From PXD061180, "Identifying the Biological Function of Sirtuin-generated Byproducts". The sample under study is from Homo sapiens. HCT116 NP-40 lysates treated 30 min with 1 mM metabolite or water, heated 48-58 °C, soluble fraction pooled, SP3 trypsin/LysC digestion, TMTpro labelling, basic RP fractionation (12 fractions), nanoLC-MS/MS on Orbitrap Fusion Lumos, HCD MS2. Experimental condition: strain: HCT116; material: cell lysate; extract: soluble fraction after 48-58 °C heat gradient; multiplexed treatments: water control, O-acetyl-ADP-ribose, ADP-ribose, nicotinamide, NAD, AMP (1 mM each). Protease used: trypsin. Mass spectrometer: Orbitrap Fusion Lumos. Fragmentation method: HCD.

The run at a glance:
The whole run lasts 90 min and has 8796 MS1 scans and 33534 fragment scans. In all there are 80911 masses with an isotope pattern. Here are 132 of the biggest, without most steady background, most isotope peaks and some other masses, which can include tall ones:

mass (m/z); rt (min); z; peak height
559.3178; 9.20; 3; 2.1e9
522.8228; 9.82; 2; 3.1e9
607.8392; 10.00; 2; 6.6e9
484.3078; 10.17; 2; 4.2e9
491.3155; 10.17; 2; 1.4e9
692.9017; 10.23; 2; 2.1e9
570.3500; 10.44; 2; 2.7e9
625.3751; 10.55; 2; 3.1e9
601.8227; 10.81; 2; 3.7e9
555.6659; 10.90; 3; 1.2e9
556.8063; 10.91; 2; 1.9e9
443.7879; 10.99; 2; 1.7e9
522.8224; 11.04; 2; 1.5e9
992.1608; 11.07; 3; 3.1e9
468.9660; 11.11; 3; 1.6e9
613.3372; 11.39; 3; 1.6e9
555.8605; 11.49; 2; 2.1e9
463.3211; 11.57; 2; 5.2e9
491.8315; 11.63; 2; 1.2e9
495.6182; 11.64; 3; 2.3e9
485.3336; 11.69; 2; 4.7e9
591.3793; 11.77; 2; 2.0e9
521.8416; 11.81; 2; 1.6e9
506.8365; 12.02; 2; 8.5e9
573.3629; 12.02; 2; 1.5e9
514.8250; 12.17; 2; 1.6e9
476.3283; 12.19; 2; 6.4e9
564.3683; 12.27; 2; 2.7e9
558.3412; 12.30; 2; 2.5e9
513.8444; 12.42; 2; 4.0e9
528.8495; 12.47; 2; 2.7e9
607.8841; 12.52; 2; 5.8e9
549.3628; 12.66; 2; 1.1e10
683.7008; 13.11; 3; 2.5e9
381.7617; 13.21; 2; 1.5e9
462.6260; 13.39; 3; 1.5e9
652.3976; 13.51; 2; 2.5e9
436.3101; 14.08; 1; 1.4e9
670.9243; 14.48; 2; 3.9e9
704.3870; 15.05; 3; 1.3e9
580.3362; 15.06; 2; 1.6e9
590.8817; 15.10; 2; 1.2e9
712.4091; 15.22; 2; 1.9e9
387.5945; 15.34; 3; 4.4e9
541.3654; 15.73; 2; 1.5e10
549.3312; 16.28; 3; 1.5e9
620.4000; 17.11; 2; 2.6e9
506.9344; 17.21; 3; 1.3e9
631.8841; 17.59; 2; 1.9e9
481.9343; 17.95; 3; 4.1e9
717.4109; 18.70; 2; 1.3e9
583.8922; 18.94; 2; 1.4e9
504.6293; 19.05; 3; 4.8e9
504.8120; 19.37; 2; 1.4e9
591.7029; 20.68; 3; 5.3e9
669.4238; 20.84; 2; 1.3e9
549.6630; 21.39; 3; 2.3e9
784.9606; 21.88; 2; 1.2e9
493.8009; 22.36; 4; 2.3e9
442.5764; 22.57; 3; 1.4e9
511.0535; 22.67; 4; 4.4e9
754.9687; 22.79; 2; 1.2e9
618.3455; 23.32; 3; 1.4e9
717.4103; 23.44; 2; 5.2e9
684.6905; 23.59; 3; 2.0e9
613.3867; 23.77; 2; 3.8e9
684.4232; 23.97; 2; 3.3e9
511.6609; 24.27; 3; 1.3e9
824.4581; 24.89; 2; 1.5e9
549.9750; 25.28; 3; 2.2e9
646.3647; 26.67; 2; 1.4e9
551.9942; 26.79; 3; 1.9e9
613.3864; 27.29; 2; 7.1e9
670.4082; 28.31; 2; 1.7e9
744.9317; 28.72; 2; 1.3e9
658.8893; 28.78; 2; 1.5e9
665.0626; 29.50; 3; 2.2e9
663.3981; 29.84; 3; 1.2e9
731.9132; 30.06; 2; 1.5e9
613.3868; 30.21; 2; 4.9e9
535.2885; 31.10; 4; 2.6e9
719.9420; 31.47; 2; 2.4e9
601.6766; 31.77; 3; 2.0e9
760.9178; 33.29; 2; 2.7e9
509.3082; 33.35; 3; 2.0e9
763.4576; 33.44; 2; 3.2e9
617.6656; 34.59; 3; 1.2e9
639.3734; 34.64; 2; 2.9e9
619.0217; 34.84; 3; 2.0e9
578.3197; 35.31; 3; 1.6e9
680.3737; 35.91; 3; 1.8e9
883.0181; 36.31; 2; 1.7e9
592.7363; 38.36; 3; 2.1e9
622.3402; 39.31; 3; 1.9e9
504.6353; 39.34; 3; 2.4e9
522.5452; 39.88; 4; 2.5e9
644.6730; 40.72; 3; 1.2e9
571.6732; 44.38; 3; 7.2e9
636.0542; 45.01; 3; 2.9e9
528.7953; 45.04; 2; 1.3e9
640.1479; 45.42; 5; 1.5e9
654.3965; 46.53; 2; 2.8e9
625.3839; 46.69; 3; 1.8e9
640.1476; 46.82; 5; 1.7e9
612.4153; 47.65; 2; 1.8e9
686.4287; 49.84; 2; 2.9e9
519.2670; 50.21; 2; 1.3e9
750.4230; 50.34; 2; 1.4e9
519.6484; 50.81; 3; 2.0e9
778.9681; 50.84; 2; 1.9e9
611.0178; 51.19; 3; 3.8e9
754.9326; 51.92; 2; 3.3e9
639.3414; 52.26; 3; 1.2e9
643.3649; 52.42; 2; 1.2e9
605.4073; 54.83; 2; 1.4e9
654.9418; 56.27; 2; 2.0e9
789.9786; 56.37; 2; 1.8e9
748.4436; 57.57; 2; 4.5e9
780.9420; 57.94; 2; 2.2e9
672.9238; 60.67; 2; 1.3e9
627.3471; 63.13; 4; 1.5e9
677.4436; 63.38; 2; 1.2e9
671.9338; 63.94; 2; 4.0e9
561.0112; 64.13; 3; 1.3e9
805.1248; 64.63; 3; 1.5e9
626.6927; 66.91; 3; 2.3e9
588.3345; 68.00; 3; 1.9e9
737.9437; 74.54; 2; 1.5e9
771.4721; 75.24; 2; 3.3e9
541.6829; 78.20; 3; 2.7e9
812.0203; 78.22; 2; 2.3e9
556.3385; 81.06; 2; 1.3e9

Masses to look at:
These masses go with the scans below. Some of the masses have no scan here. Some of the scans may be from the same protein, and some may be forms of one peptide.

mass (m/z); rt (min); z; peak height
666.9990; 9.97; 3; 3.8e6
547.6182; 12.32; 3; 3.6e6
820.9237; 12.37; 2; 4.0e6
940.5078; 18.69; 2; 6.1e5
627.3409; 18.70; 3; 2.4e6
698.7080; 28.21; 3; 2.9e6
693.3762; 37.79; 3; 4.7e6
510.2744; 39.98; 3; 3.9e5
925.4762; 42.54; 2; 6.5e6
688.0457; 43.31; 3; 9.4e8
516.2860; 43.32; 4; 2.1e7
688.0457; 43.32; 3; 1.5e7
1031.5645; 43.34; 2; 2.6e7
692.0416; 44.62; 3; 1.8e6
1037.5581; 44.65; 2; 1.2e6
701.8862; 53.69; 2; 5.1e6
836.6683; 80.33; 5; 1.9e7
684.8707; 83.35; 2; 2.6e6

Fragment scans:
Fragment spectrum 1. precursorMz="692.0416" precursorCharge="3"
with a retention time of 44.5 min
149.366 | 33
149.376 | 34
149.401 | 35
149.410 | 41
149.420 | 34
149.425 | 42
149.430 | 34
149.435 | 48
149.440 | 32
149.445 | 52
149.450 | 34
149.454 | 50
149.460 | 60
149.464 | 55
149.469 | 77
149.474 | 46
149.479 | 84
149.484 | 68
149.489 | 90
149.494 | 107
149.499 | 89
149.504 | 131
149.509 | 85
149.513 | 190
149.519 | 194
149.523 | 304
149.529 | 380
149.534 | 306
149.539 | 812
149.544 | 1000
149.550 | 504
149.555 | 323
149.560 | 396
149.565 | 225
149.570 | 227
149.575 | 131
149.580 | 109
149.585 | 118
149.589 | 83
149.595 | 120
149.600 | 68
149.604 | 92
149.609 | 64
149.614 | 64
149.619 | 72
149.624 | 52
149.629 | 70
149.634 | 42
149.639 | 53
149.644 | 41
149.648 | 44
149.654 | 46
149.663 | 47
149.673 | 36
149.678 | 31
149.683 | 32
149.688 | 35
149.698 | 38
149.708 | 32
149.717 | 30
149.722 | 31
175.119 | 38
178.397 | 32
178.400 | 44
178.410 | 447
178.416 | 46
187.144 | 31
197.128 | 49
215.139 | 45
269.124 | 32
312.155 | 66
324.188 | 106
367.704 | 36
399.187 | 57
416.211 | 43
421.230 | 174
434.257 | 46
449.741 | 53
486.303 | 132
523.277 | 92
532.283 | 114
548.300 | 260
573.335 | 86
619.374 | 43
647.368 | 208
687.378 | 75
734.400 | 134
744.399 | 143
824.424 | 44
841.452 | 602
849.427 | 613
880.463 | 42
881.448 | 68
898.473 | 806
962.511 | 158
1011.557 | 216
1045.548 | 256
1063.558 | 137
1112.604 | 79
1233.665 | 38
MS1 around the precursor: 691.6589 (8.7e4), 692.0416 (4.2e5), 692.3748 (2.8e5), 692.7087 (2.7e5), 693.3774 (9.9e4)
Fragment assignments: [(175.119, "y1"), (269.124, "internal PGN"), (421.230, "y8^2"), (434.257, "b1"), (449.741, "y9^2"), (486.303, "y4"), (548.300, "b2"), (573.335, "y5"), (619.374, "a3"), (647.368, "b3"), (687.378, "y6"), (734.400, "b4"), (744.399, "y7"), (824.424, "y8-NH3"), (841.452, "y8"), (849.427, "b5"), (880.463, "y9-H2O"), (881.448, "y9-NH3"), (898.473, "y9"), (962.511, "b6"), (1011.557, "y10"), (1045.548, "b7-H2O"), (1063.558, "b7"), (1112.604, "y11"), (1233.665, "b9")]
Proposed sequence: [TMTpro]-ENVSDLTLGPGNSPITR
Posterior probability: 99%

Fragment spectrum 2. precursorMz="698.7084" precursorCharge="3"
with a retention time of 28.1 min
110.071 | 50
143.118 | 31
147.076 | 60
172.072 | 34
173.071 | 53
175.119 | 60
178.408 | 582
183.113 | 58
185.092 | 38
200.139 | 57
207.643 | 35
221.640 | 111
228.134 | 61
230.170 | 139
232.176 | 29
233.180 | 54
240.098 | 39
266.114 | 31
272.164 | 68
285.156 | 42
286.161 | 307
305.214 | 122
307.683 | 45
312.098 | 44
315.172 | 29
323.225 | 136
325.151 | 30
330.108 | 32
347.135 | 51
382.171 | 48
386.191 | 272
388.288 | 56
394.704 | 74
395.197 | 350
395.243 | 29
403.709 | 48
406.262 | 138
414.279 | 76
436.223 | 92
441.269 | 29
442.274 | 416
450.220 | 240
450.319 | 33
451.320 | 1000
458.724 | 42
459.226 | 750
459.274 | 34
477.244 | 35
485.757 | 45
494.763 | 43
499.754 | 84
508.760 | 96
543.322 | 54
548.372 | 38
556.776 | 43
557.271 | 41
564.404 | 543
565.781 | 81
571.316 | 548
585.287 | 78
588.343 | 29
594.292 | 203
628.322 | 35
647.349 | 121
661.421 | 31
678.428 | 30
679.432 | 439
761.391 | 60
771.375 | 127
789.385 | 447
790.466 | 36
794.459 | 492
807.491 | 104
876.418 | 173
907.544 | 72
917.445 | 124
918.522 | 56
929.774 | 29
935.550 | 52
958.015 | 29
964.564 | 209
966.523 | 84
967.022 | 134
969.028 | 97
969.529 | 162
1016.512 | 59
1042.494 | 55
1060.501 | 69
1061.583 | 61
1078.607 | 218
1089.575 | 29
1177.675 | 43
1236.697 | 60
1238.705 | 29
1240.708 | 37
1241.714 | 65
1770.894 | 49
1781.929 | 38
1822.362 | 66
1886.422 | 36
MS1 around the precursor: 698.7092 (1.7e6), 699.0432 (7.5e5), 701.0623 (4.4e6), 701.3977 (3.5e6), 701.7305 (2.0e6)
Fragment assignments: [(110.071, "immonium H"), (172.072, "internal NG"), (200.139, "internal QV-CO"), (221.640, "b1^2"), (228.134, "internal QV"), (285.156, "internal NGL"), (286.161, "b2^2"), (305.214, "intact tag"), (347.135, "internal W[Dioxidation]Q"), (386.191, "b3-H2O^2"), (395.197, "b3^2"), (414.279, "a1"), (442.274, "b1"), (450.220, "b4-H2O^2"), (451.320, "y1"), (459.226, "b4^2"), (499.754, "b5-H2O^2"), (508.760, "b5^2"), (543.322, "a2"), (556.776, "b6-H2O^2"), (557.271, "b6-NH3^2"), (564.404, "y2"), (565.781, "b6^2"), (571.316, "b2"), (585.287, "b7-H2O^2"), (594.292, "b7^2"), (661.421, "y3-H2O"), (679.432, "y3"), (761.391, "a3"), (771.375, "b3-H2O"), (789.385, "b3"), (794.459, "y4"), (907.544, "y5"), (917.445, "b4"), (964.564, "y6"), (1016.512, "b5"), (1061.583, "y7-NH3"), (1078.607, "y7"), (1177.675, "y8")]
Proposed sequence: [TMTpro]-HEW[Dioxidation]QVNGLDDIK[TMTpro]
Posterior probability: 90%

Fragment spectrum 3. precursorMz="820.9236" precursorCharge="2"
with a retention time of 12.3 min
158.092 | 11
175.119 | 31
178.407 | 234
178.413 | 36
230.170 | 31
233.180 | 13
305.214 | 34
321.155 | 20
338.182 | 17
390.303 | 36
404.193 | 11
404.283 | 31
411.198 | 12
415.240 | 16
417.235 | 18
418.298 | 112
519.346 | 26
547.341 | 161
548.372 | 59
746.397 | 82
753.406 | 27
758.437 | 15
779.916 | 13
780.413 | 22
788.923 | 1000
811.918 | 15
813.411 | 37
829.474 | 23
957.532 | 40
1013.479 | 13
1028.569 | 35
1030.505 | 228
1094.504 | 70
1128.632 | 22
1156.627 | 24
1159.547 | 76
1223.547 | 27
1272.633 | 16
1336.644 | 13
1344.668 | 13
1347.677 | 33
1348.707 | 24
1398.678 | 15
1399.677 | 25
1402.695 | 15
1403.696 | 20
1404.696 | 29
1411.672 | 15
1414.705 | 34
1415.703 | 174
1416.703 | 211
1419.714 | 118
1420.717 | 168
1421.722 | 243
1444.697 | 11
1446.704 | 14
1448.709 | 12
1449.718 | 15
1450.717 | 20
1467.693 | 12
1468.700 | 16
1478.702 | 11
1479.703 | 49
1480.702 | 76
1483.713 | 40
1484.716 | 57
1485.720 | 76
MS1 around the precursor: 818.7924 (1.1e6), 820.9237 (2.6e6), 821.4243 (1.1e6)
Fragment assignments: [(158.092, "y1-NH3"), (175.119, "y1"), (305.214, "intact tag"), (321.155, "y2-NH3"), (338.182, "y2"), (390.303, "a1"), (418.298, "b1"), (519.346, "a2"), (547.341, "b2"), (758.437, "b4"), (788.923, "precursor-CH4SO^2"), (811.918, "precursor-H2O^2"), (829.474, "b5"), (957.532, "b6"), (1028.569, "b7"), (1030.505, "y9-CH4SO"), (1094.504, "y9"), (1128.632, "a8"), (1156.627, "b8"), (1159.547, "y10-CH4SO"), (1223.547, "y10"), (1448.709, "b10-H2O"), (1449.718, "b10-H2O 13C"), (1450.717, "b10-H2O 13C2")]
Proposed sequence: [TMTpro]-LEPNAQAQM[Oxidation]YR
Posterior probability: 99%

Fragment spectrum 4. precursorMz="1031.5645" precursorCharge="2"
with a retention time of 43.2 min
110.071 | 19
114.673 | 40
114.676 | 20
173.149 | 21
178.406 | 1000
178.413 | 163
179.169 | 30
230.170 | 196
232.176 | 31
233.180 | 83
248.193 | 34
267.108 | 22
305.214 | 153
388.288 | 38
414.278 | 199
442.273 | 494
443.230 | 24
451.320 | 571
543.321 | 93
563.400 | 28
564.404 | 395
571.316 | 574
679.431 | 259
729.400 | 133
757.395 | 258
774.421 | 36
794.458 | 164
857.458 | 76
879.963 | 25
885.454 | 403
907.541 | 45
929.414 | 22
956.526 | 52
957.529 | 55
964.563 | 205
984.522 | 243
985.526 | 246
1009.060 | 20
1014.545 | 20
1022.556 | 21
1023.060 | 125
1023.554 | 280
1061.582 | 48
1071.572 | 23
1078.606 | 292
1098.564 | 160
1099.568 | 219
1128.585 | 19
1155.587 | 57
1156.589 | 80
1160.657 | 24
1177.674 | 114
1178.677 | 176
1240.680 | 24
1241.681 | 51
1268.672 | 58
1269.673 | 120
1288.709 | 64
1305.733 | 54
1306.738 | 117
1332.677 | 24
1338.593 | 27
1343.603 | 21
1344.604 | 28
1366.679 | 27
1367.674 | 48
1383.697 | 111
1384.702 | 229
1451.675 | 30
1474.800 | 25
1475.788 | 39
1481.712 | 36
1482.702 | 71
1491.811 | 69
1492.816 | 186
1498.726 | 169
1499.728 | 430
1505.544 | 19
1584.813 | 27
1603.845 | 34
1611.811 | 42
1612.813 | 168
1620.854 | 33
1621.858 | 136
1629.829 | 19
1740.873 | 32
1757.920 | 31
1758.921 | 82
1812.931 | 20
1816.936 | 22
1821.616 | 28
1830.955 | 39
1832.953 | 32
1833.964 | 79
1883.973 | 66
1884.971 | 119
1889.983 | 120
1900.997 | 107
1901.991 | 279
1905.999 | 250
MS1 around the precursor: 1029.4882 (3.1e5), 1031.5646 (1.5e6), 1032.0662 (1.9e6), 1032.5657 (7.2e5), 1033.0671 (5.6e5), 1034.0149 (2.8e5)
Compared with scan 2, this peptide measures about 31.99 Da lighter. Recurring here: that scan's y1, y2, y3, y4, y5, y6, y7 and y8. Moved by the same mass: scan 2's b3 to 757.395, b4 to 885.454, b5 to 984.522.
Fragment assignments: [(110.071, "immonium H"), (305.214, "intact tag"), (414.278, "a1"), (442.273, "b1"), (451.320, "y1"), (543.321, "a2"), (564.404, "y2"), (571.316, "b2"), (679.431, "y3"), (729.400, "a3"), (757.395, "b3"), (794.458, "y4"), (857.458, "a4"), (885.454, "b4"), (907.541, "y5"), (956.526, "a5"), (957.529, "a5 13C"), (964.563, "y6"), (984.522, "b5"), (985.526, "b5 13C"), (1022.556, "precursor-H2O^2"), (1023.060, "precursor-NH3^2"), (1023.554, "precursor-NH3^2 13C"), (1061.582, "y7-NH3"), (1078.606, "y7"), (1098.564, "b6"), (1099.568, "b6 13C"), (1155.587, "b7"), (1156.589, "b7 13C"), (1160.657, "y8-NH3"), (1177.674, "y8"), (1240.680, "a8"), (1268.672, "b8"), (1288.709, "y9-NH3"), (1305.733, "y9"), (1366.679, "b9-NH3"), (1383.697, "b9"), (1491.811, "y10"), (1498.726, "b10"), (1611.811, "b11"), (1620.854, "y11")]
Proposed sequence: [TMTpro]-HEWQVNGLDDIK[TMTpro]
Posterior probability: 99%

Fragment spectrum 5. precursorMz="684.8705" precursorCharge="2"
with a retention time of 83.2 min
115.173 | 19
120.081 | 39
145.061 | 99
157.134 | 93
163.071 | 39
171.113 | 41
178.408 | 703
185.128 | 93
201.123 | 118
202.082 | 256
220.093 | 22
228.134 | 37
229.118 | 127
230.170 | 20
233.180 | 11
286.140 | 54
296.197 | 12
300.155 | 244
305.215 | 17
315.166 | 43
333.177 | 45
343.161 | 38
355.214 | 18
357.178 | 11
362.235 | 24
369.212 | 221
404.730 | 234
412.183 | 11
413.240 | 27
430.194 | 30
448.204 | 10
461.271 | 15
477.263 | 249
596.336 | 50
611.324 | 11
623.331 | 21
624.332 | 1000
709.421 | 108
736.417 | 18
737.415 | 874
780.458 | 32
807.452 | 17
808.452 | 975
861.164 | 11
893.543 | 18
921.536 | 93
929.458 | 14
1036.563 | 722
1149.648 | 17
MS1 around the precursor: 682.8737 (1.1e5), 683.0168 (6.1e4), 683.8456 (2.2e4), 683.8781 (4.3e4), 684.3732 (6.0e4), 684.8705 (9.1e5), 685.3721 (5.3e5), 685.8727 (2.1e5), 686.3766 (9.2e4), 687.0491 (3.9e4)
Fragment assignments: [(120.081, "immonium F"), (145.061, "y2-H2O"), (157.134, "internal IA-CO"), (163.071, "y2"), (171.113, "internal LG"), (185.128, "internal IA"), (201.123, "internal LD-CO"), (202.082, "y3-H2O"), (220.093, "y3"), (228.134, "internal LGG"), (229.118, "internal LD"), (286.140, "internal DLG"), (300.155, "internal ALD"), (305.215, "intact tag"), (315.166, "y4-H2O"), (333.177, "y4"), (343.161, "internal DLGG"), (362.235, "b1"), (413.240, "internal IALD"), (430.194, "y5-H2O"), (448.204, "y5"), (477.263, "b2"), (596.336, "a3"), (624.332, "b3"), (709.421, "a4"), (737.415, "b4"), (780.458, "a5"), (808.452, "b5"), (893.543, "a6"), (921.536, "b6"), (1036.563, "b7"), (1149.648, "b8")]
Proposed sequence: [TMTpro]-GDFIALDLGGS
Posterior probability: 99%

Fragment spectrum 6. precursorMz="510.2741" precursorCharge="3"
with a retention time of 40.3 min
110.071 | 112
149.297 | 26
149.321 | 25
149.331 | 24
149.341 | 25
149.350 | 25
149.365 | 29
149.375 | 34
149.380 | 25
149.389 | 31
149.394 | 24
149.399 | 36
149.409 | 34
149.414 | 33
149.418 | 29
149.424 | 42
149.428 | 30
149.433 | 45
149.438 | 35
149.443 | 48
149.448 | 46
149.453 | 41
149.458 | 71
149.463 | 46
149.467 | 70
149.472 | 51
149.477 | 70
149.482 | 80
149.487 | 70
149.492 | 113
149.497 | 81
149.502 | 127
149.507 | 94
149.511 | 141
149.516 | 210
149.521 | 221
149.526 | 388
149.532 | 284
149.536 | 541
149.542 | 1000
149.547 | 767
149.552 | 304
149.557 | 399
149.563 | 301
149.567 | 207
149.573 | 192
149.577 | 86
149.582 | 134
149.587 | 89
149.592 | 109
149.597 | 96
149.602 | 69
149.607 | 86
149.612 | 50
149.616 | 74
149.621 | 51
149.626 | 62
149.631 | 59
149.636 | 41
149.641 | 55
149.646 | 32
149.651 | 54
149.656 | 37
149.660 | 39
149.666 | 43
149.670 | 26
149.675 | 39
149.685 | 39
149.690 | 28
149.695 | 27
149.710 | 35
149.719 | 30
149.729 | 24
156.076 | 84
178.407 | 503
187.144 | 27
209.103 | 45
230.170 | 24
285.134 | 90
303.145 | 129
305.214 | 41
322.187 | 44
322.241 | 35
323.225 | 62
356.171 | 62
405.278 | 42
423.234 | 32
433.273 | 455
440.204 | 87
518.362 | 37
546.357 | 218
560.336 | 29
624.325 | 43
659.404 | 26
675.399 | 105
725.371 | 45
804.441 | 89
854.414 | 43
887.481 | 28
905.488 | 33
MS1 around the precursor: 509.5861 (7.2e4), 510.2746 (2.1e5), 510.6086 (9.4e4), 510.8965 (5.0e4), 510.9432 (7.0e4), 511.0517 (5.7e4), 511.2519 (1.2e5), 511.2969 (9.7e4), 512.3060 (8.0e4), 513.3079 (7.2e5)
Fragment assignments: [(110.071, "immonium H"), (156.076, "y1"), (285.134, "y2-H2O"), (303.145, "y2"), (305.214, "intact tag"), (405.278, "a1"), (433.273, "b1"), (440.204, "y3"), (518.362, "a2"), (546.357, "b2"), (624.325, "y5"), (675.399, "b3"), (725.371, "y6"), (804.441, "b4"), (854.414, "y7"), (887.481, "b5-H2O"), (905.488, "b5")]
Proposed sequence: [TMTpro]-QIEETLAHFH
Posterior probability: 90%

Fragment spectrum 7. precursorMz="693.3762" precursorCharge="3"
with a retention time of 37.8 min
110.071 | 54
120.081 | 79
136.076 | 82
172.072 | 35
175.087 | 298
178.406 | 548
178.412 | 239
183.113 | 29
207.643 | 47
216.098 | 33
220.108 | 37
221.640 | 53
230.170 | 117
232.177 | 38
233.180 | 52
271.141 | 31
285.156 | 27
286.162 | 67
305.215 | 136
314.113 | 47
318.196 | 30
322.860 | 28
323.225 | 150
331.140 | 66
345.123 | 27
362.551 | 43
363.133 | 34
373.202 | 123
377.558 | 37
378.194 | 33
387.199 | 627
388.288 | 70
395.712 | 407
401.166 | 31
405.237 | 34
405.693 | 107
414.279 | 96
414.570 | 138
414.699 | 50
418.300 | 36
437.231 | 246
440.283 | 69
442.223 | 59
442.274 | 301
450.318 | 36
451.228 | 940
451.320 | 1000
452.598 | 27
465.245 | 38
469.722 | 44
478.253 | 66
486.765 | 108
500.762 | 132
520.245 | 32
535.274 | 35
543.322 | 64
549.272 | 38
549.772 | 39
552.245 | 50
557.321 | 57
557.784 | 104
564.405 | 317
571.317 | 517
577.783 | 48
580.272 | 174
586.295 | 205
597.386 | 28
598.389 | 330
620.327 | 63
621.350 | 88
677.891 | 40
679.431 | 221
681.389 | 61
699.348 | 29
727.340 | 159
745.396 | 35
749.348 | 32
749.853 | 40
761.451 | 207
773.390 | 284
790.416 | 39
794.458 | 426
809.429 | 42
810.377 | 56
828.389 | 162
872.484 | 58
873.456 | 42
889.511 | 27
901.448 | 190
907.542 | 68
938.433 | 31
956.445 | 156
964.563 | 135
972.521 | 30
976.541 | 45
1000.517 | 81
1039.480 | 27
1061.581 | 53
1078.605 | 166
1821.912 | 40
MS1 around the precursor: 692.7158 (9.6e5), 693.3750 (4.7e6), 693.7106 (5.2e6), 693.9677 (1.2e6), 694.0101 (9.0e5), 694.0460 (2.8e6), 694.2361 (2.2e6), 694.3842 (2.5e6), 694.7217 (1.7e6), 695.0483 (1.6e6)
Relative to scan 4, this peptide measures about 15.99 Da heavier. Shared peaks include scan 4's b2, y1, y2, y3, y4, y5, y6 and y7. Shifted by that mass: scan 4's b3 to 773.390, b4 to 901.448, b5 to 1000.517.
Fragment assignments: [(110.071, "immonium H"), (172.072, "internal NG"), (221.640, "b1^2"), (271.141, "internal VNG"), (285.156, "internal NGL"), (286.162, "b2^2"), (305.215, "intact tag"), (331.140, "internal W[Oxidation]Q"), (378.194, "b3-H2O^2"), (387.199, "b3^2"), (401.166, "internal GLDD"), (414.279, "a1"), (442.223, "b4-H2O^2"), (442.274, "b1"), (451.228, "b4^2"), (451.320, "y1"), (500.762, "b5^2"), (543.322, "a2"), (549.272, "b6-NH3^2"), (549.772, "b6-NH3^2 13C"), (557.784, "b6^2"), (564.405, "y2"), (571.317, "b2"), (577.783, "b7-NH3^2"), (586.295, "b7^2"), (679.431, "y3"), (745.396, "a3"), (749.348, "b10-NH3^2"), (749.853, "b10-NH3^2 13C"), (773.390, "b3"), (794.458, "y4"), (873.456, "a4"), (901.448, "b4"), (907.542, "y5"), (964.563, "y6"), (972.521, "a5"), (1000.517, "b5"), (1061.581, "y7-NH3"), (1078.605, "y7")]
Proposed sequence: [TMTpro]-HEW[Oxidation]QVNGLDDIK[TMTpro]
Posterior probability: 90%

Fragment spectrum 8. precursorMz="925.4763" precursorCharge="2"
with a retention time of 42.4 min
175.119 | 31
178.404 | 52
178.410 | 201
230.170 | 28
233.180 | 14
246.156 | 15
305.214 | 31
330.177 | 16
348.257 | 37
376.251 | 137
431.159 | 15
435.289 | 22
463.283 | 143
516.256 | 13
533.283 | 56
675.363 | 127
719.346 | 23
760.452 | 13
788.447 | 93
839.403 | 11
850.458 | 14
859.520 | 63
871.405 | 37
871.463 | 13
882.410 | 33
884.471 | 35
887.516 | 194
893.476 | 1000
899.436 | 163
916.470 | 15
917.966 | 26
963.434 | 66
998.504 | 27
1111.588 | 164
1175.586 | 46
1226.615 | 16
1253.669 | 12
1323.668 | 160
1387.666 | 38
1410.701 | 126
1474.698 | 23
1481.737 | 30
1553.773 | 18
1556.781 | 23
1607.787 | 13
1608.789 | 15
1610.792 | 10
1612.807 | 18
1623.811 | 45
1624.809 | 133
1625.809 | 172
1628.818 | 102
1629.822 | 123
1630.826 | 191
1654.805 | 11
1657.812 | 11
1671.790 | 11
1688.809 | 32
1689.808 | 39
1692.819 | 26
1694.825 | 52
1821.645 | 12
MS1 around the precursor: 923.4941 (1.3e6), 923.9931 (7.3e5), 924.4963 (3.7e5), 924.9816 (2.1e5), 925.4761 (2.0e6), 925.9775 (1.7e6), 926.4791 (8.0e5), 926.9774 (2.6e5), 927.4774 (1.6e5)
Fragment assignments: [(175.119, "y1"), (246.156, "y2"), (305.214, "intact tag"), (330.177, "y3-NH3"), (348.257, "a1"), (376.251, "b1"), (431.159, "internal PM[Oxidation]GE"), (435.289, "a2"), (463.283, "b2"), (516.256, "y4-NH3"), (533.283, "y4"), (675.363, "b4"), (719.346, "y6"), (760.452, "a5"), (788.447, "b5"), (859.520, "a6"), (887.516, "b6"), (893.476, "precursor-CH4SO^2"), (899.436, "y8-CH4SO"), (916.470, "precursor-H2O^2"), (963.434, "y8"), (998.504, "y9-CH4SO"), (1111.588, "y10-CH4SO"), (1175.586, "y10"), (1226.615, "y11-CH4SO"), (1253.669, "b10-CH4SO"), (1323.668, "y12-CH4SO"), (1387.666, "y12"), (1410.701, "y13-CH4SO"), (1474.698, "y13"), (1657.812, "b13-H2O")]
Proposed sequence: [TMTpro]-ASPDLVPM[Oxidation]GEWTAR
Posterior probability: 99%

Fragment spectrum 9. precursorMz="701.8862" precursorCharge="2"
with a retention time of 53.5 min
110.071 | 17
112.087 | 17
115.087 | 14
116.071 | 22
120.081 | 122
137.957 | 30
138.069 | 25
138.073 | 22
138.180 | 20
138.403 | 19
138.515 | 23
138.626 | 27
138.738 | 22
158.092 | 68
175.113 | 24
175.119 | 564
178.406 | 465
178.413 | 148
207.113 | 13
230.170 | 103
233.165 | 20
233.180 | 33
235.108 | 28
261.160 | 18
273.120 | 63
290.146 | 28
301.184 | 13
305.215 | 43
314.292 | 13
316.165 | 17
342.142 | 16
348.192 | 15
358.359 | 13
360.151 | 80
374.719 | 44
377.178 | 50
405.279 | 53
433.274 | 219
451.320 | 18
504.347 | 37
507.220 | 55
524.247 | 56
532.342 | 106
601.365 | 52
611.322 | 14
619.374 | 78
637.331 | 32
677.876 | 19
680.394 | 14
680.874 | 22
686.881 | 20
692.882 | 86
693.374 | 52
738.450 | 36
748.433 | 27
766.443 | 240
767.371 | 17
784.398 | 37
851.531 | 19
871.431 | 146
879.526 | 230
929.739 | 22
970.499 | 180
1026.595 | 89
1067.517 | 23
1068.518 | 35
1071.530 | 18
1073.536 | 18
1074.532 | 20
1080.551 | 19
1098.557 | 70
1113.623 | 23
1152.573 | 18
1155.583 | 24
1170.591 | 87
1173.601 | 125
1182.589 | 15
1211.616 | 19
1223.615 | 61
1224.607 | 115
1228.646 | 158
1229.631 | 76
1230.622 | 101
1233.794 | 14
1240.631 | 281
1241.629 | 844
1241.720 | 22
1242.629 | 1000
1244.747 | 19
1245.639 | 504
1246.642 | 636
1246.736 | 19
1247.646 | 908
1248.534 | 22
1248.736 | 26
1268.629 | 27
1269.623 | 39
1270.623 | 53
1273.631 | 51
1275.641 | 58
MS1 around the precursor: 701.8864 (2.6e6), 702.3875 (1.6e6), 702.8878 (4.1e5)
Fragment assignments: [(112.087, "immonium R-NH3"), (120.081, "immonium F"), (158.092, "y1-NH3"), (175.119, "y1"), (273.120, "y2-NH3"), (290.146, "y2"), (305.215, "intact tag"), (348.192, "internal SFL"), (360.151, "y3-NH3"), (377.178, "y3"), (405.279, "a1"), (433.274, "b1"), (504.347, "a2"), (507.220, "y4-NH3"), (524.247, "y4"), (532.342, "b2"), (601.365, "b3-H2O"), (619.374, "b3"), (637.331, "y5"), (692.882, "precursor-H2O^2"), (693.374, "precursor-NH3^2"), (738.450, "a4"), (748.433, "b4-H2O"), (766.443, "b4"), (767.371, "y6-NH3"), (784.398, "y6"), (851.531, "a5"), (871.431, "y7"), (879.526, "b5"), (970.499, "y8"), (1026.595, "b6"), (1113.623, "b7"), (1211.616, "b8-NH3"), (1228.646, "b8")]
Proposed sequence: [TMTpro]-QVSFLFSDR
Posterior probability: 99%

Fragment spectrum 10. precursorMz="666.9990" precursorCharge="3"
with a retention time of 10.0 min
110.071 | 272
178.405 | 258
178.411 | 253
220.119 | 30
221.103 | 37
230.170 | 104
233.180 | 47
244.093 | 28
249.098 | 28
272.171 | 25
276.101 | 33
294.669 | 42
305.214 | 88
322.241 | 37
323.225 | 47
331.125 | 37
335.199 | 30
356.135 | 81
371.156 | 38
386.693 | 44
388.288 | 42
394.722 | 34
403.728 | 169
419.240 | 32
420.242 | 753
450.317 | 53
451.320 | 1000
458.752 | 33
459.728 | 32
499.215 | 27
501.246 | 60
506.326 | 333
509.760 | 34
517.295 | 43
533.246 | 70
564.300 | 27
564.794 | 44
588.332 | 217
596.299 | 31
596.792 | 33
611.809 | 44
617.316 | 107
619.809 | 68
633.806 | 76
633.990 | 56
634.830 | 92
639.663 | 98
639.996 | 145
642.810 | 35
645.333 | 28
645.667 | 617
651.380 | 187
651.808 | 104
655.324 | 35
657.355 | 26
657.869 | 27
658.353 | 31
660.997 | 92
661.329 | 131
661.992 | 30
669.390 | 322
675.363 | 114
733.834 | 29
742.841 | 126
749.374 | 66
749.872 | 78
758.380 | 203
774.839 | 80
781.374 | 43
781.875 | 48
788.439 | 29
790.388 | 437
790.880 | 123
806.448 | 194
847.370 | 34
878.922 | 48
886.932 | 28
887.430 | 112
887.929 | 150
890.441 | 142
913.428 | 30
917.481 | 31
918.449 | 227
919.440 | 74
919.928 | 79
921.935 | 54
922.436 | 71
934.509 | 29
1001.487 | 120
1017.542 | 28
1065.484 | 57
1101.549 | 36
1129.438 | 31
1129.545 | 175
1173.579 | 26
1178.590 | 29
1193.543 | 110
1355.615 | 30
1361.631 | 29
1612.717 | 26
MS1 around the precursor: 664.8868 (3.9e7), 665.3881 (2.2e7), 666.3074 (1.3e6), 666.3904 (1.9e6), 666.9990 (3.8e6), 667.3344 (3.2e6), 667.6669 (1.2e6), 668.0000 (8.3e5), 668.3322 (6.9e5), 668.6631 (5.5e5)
Fragment assignments: [(110.071, "immonium H"), (244.093, "internal DQ"), (276.101, "internal QM[Oxidation]"), (305.214, "intact tag"), (331.125, "internal SDQ"), (335.199, "y2^2"), (356.135, "internal HW[Dioxidation]"), (371.156, "internal PASD"), (403.728, "y3^2"), (420.242, "b1"), (451.320, "y1"), (499.215, "internal PASDQ"), (517.295, "b2"), (588.332, "b3"), (596.792, "y6-NH3^2"), (645.667, "precursor-CH4SO^3"), (651.380, "y2-H2O"), (657.355, "b4-H2O"), (660.997, "precursor-H2O^3"), (661.329, "precursor-NH3^3"), (669.390, "y2"), (675.363, "b4"), (774.839, "b10^2"), (781.374, "y10-H2O^2"), (781.875, "y10-H2O^2 13C"), (788.439, "y3-H2O"), (790.388, "b5"), (806.448, "y3"), (917.481, "y4-NH3"), (918.449, "b6"), (934.509, "y4"), (1001.487, "b7-CH4SO"), (1017.542, "y5-CH4SO"), (1065.484, "b7"), (1129.545, "b8-CH4SO"), (1193.543, "b8")]
Proposed sequence: [TMTpro]-DPASDQM[Oxidation]QHW[Dioxidation]K[TMTpro]
Posterior probability: 90%

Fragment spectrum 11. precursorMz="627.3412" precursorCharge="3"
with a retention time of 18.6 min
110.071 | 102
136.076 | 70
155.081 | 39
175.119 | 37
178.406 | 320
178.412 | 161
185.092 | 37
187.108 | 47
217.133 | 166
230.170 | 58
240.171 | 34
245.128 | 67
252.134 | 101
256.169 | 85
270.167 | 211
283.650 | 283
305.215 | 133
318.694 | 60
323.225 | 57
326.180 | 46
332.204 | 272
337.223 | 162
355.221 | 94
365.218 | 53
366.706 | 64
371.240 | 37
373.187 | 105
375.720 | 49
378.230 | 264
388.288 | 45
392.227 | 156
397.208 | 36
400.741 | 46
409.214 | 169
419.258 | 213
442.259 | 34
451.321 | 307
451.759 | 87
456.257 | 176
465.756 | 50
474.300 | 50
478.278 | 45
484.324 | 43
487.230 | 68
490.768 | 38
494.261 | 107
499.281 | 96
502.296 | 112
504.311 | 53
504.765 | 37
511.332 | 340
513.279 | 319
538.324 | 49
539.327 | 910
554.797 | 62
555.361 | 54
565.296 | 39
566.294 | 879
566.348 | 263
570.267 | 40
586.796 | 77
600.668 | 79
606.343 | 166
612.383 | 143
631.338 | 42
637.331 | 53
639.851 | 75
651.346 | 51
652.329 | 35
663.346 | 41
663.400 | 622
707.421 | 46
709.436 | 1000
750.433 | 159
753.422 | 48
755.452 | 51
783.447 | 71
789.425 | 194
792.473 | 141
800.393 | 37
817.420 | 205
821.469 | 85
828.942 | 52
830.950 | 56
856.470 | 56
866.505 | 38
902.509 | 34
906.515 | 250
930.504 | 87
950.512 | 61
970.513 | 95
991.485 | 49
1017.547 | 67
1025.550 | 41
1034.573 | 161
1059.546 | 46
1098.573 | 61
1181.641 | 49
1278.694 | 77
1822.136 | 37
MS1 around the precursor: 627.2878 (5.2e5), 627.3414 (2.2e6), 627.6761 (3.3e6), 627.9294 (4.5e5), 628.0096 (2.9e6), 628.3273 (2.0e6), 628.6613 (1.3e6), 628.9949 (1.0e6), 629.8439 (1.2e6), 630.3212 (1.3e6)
Fragment assignments: [(252.134, "internal PPG"), (305.215, "intact tag"), (332.204, "y3^2"), (365.218, "internal PPGI"), (375.720, "y4^2"), (397.208, "internal PGIE"), (419.258, "b1"), (451.321, "y1"), (494.261, "internal PPGIE"), (502.296, "b2-CH4SO"), (565.296, "internal PPGIEA"), (566.294, "b2"), (566.348, "y2"), (663.346, "b3"), (663.400, "y3"), (750.433, "y4"), (753.422, "b5-CH4SO"), (789.425, "a5"), (800.393, "b5-NH3"), (817.420, "b5"), (821.469, "y5"), (866.505, "b6-CH4SO"), (902.509, "a6"), (930.504, "b6"), (950.512, "y6"), (1059.546, "b7")]
Proposed sequence: [TMTpro]-NM[Oxidation]PPGIEASPDK[TMTpro]
Posterior probability: 99%

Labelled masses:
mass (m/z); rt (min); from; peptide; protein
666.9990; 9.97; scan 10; [TMTpro]-DPASDQM[Oxidation]QHW[Dioxidation]K[TMTpro]; CAT
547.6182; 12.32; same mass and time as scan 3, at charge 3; [TMTpro]-LEPNAQAQM[Oxidation]YR; AP2A1
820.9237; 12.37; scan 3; [TMTpro]-LEPNAQAQM[Oxidation]YR; AP2A1
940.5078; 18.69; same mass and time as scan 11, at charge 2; [TMTpro]-NM[Oxidation]PPGIEASPDK[TMTpro]; CAT
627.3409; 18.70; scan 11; [TMTpro]-NM[Oxidation]PPGIEASPDK[TMTpro]; CAT
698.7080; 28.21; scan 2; [TMTpro]-HEW[Dioxidation]QVNGLDDIK[TMTpro]; CFL2
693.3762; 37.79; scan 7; [TMTpro]-HEW[Oxidation]QVNGLDDIK[TMTpro]; CFL2
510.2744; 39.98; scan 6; [TMTpro]-QIEETLAHFH; HK1
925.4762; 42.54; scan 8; [TMTpro]-ASPDLVPM[Oxidation]GEWTAR; AP2A1
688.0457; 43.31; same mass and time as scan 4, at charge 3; [TMTpro]-HEWQVNGLDDIK[TMTpro]; CFL2
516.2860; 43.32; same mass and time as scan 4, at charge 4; [TMTpro]-HEWQVNGLDDIK[TMTpro]; CFL2
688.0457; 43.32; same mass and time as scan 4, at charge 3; [TMTpro]-HEWQVNGLDDIK[TMTpro]; CFL2
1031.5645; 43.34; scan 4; [TMTpro]-HEWQVNGLDDIK[TMTpro]; CFL2
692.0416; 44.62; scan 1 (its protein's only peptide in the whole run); [TMTpro]-ENVSDLTLGPGNSPITR; AMMECR1L (rests on one peptide)
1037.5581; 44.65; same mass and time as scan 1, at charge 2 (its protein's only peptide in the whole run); [TMTpro]-ENVSDLTLGPGNSPITR; AMMECR1L (rests on one peptide)
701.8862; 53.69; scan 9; [TMTpro]-QVSFLFSDR; CAT
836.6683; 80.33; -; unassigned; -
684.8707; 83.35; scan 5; [TMTpro]-GDFIALDLGGS; HK1

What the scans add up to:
- Scans 3 and 8: 2 peptides of AP-2 complex subunit alpha-1 (AP2A1, O95782). These scans cover residues 178-191 and 945-955 of its 977 residues.
- Scans 5 and 6: 2 peptides of Hexokinase-1 (HK1, P19367). These scans cover residues 78-88 and 469-478 of its 917 residues.
- Scans 9, 10 and 11: 3 peptides of Catalase (CAT, P04040). These scans cover residues 6-16, 195-203 and 338-349 of its 527 residues.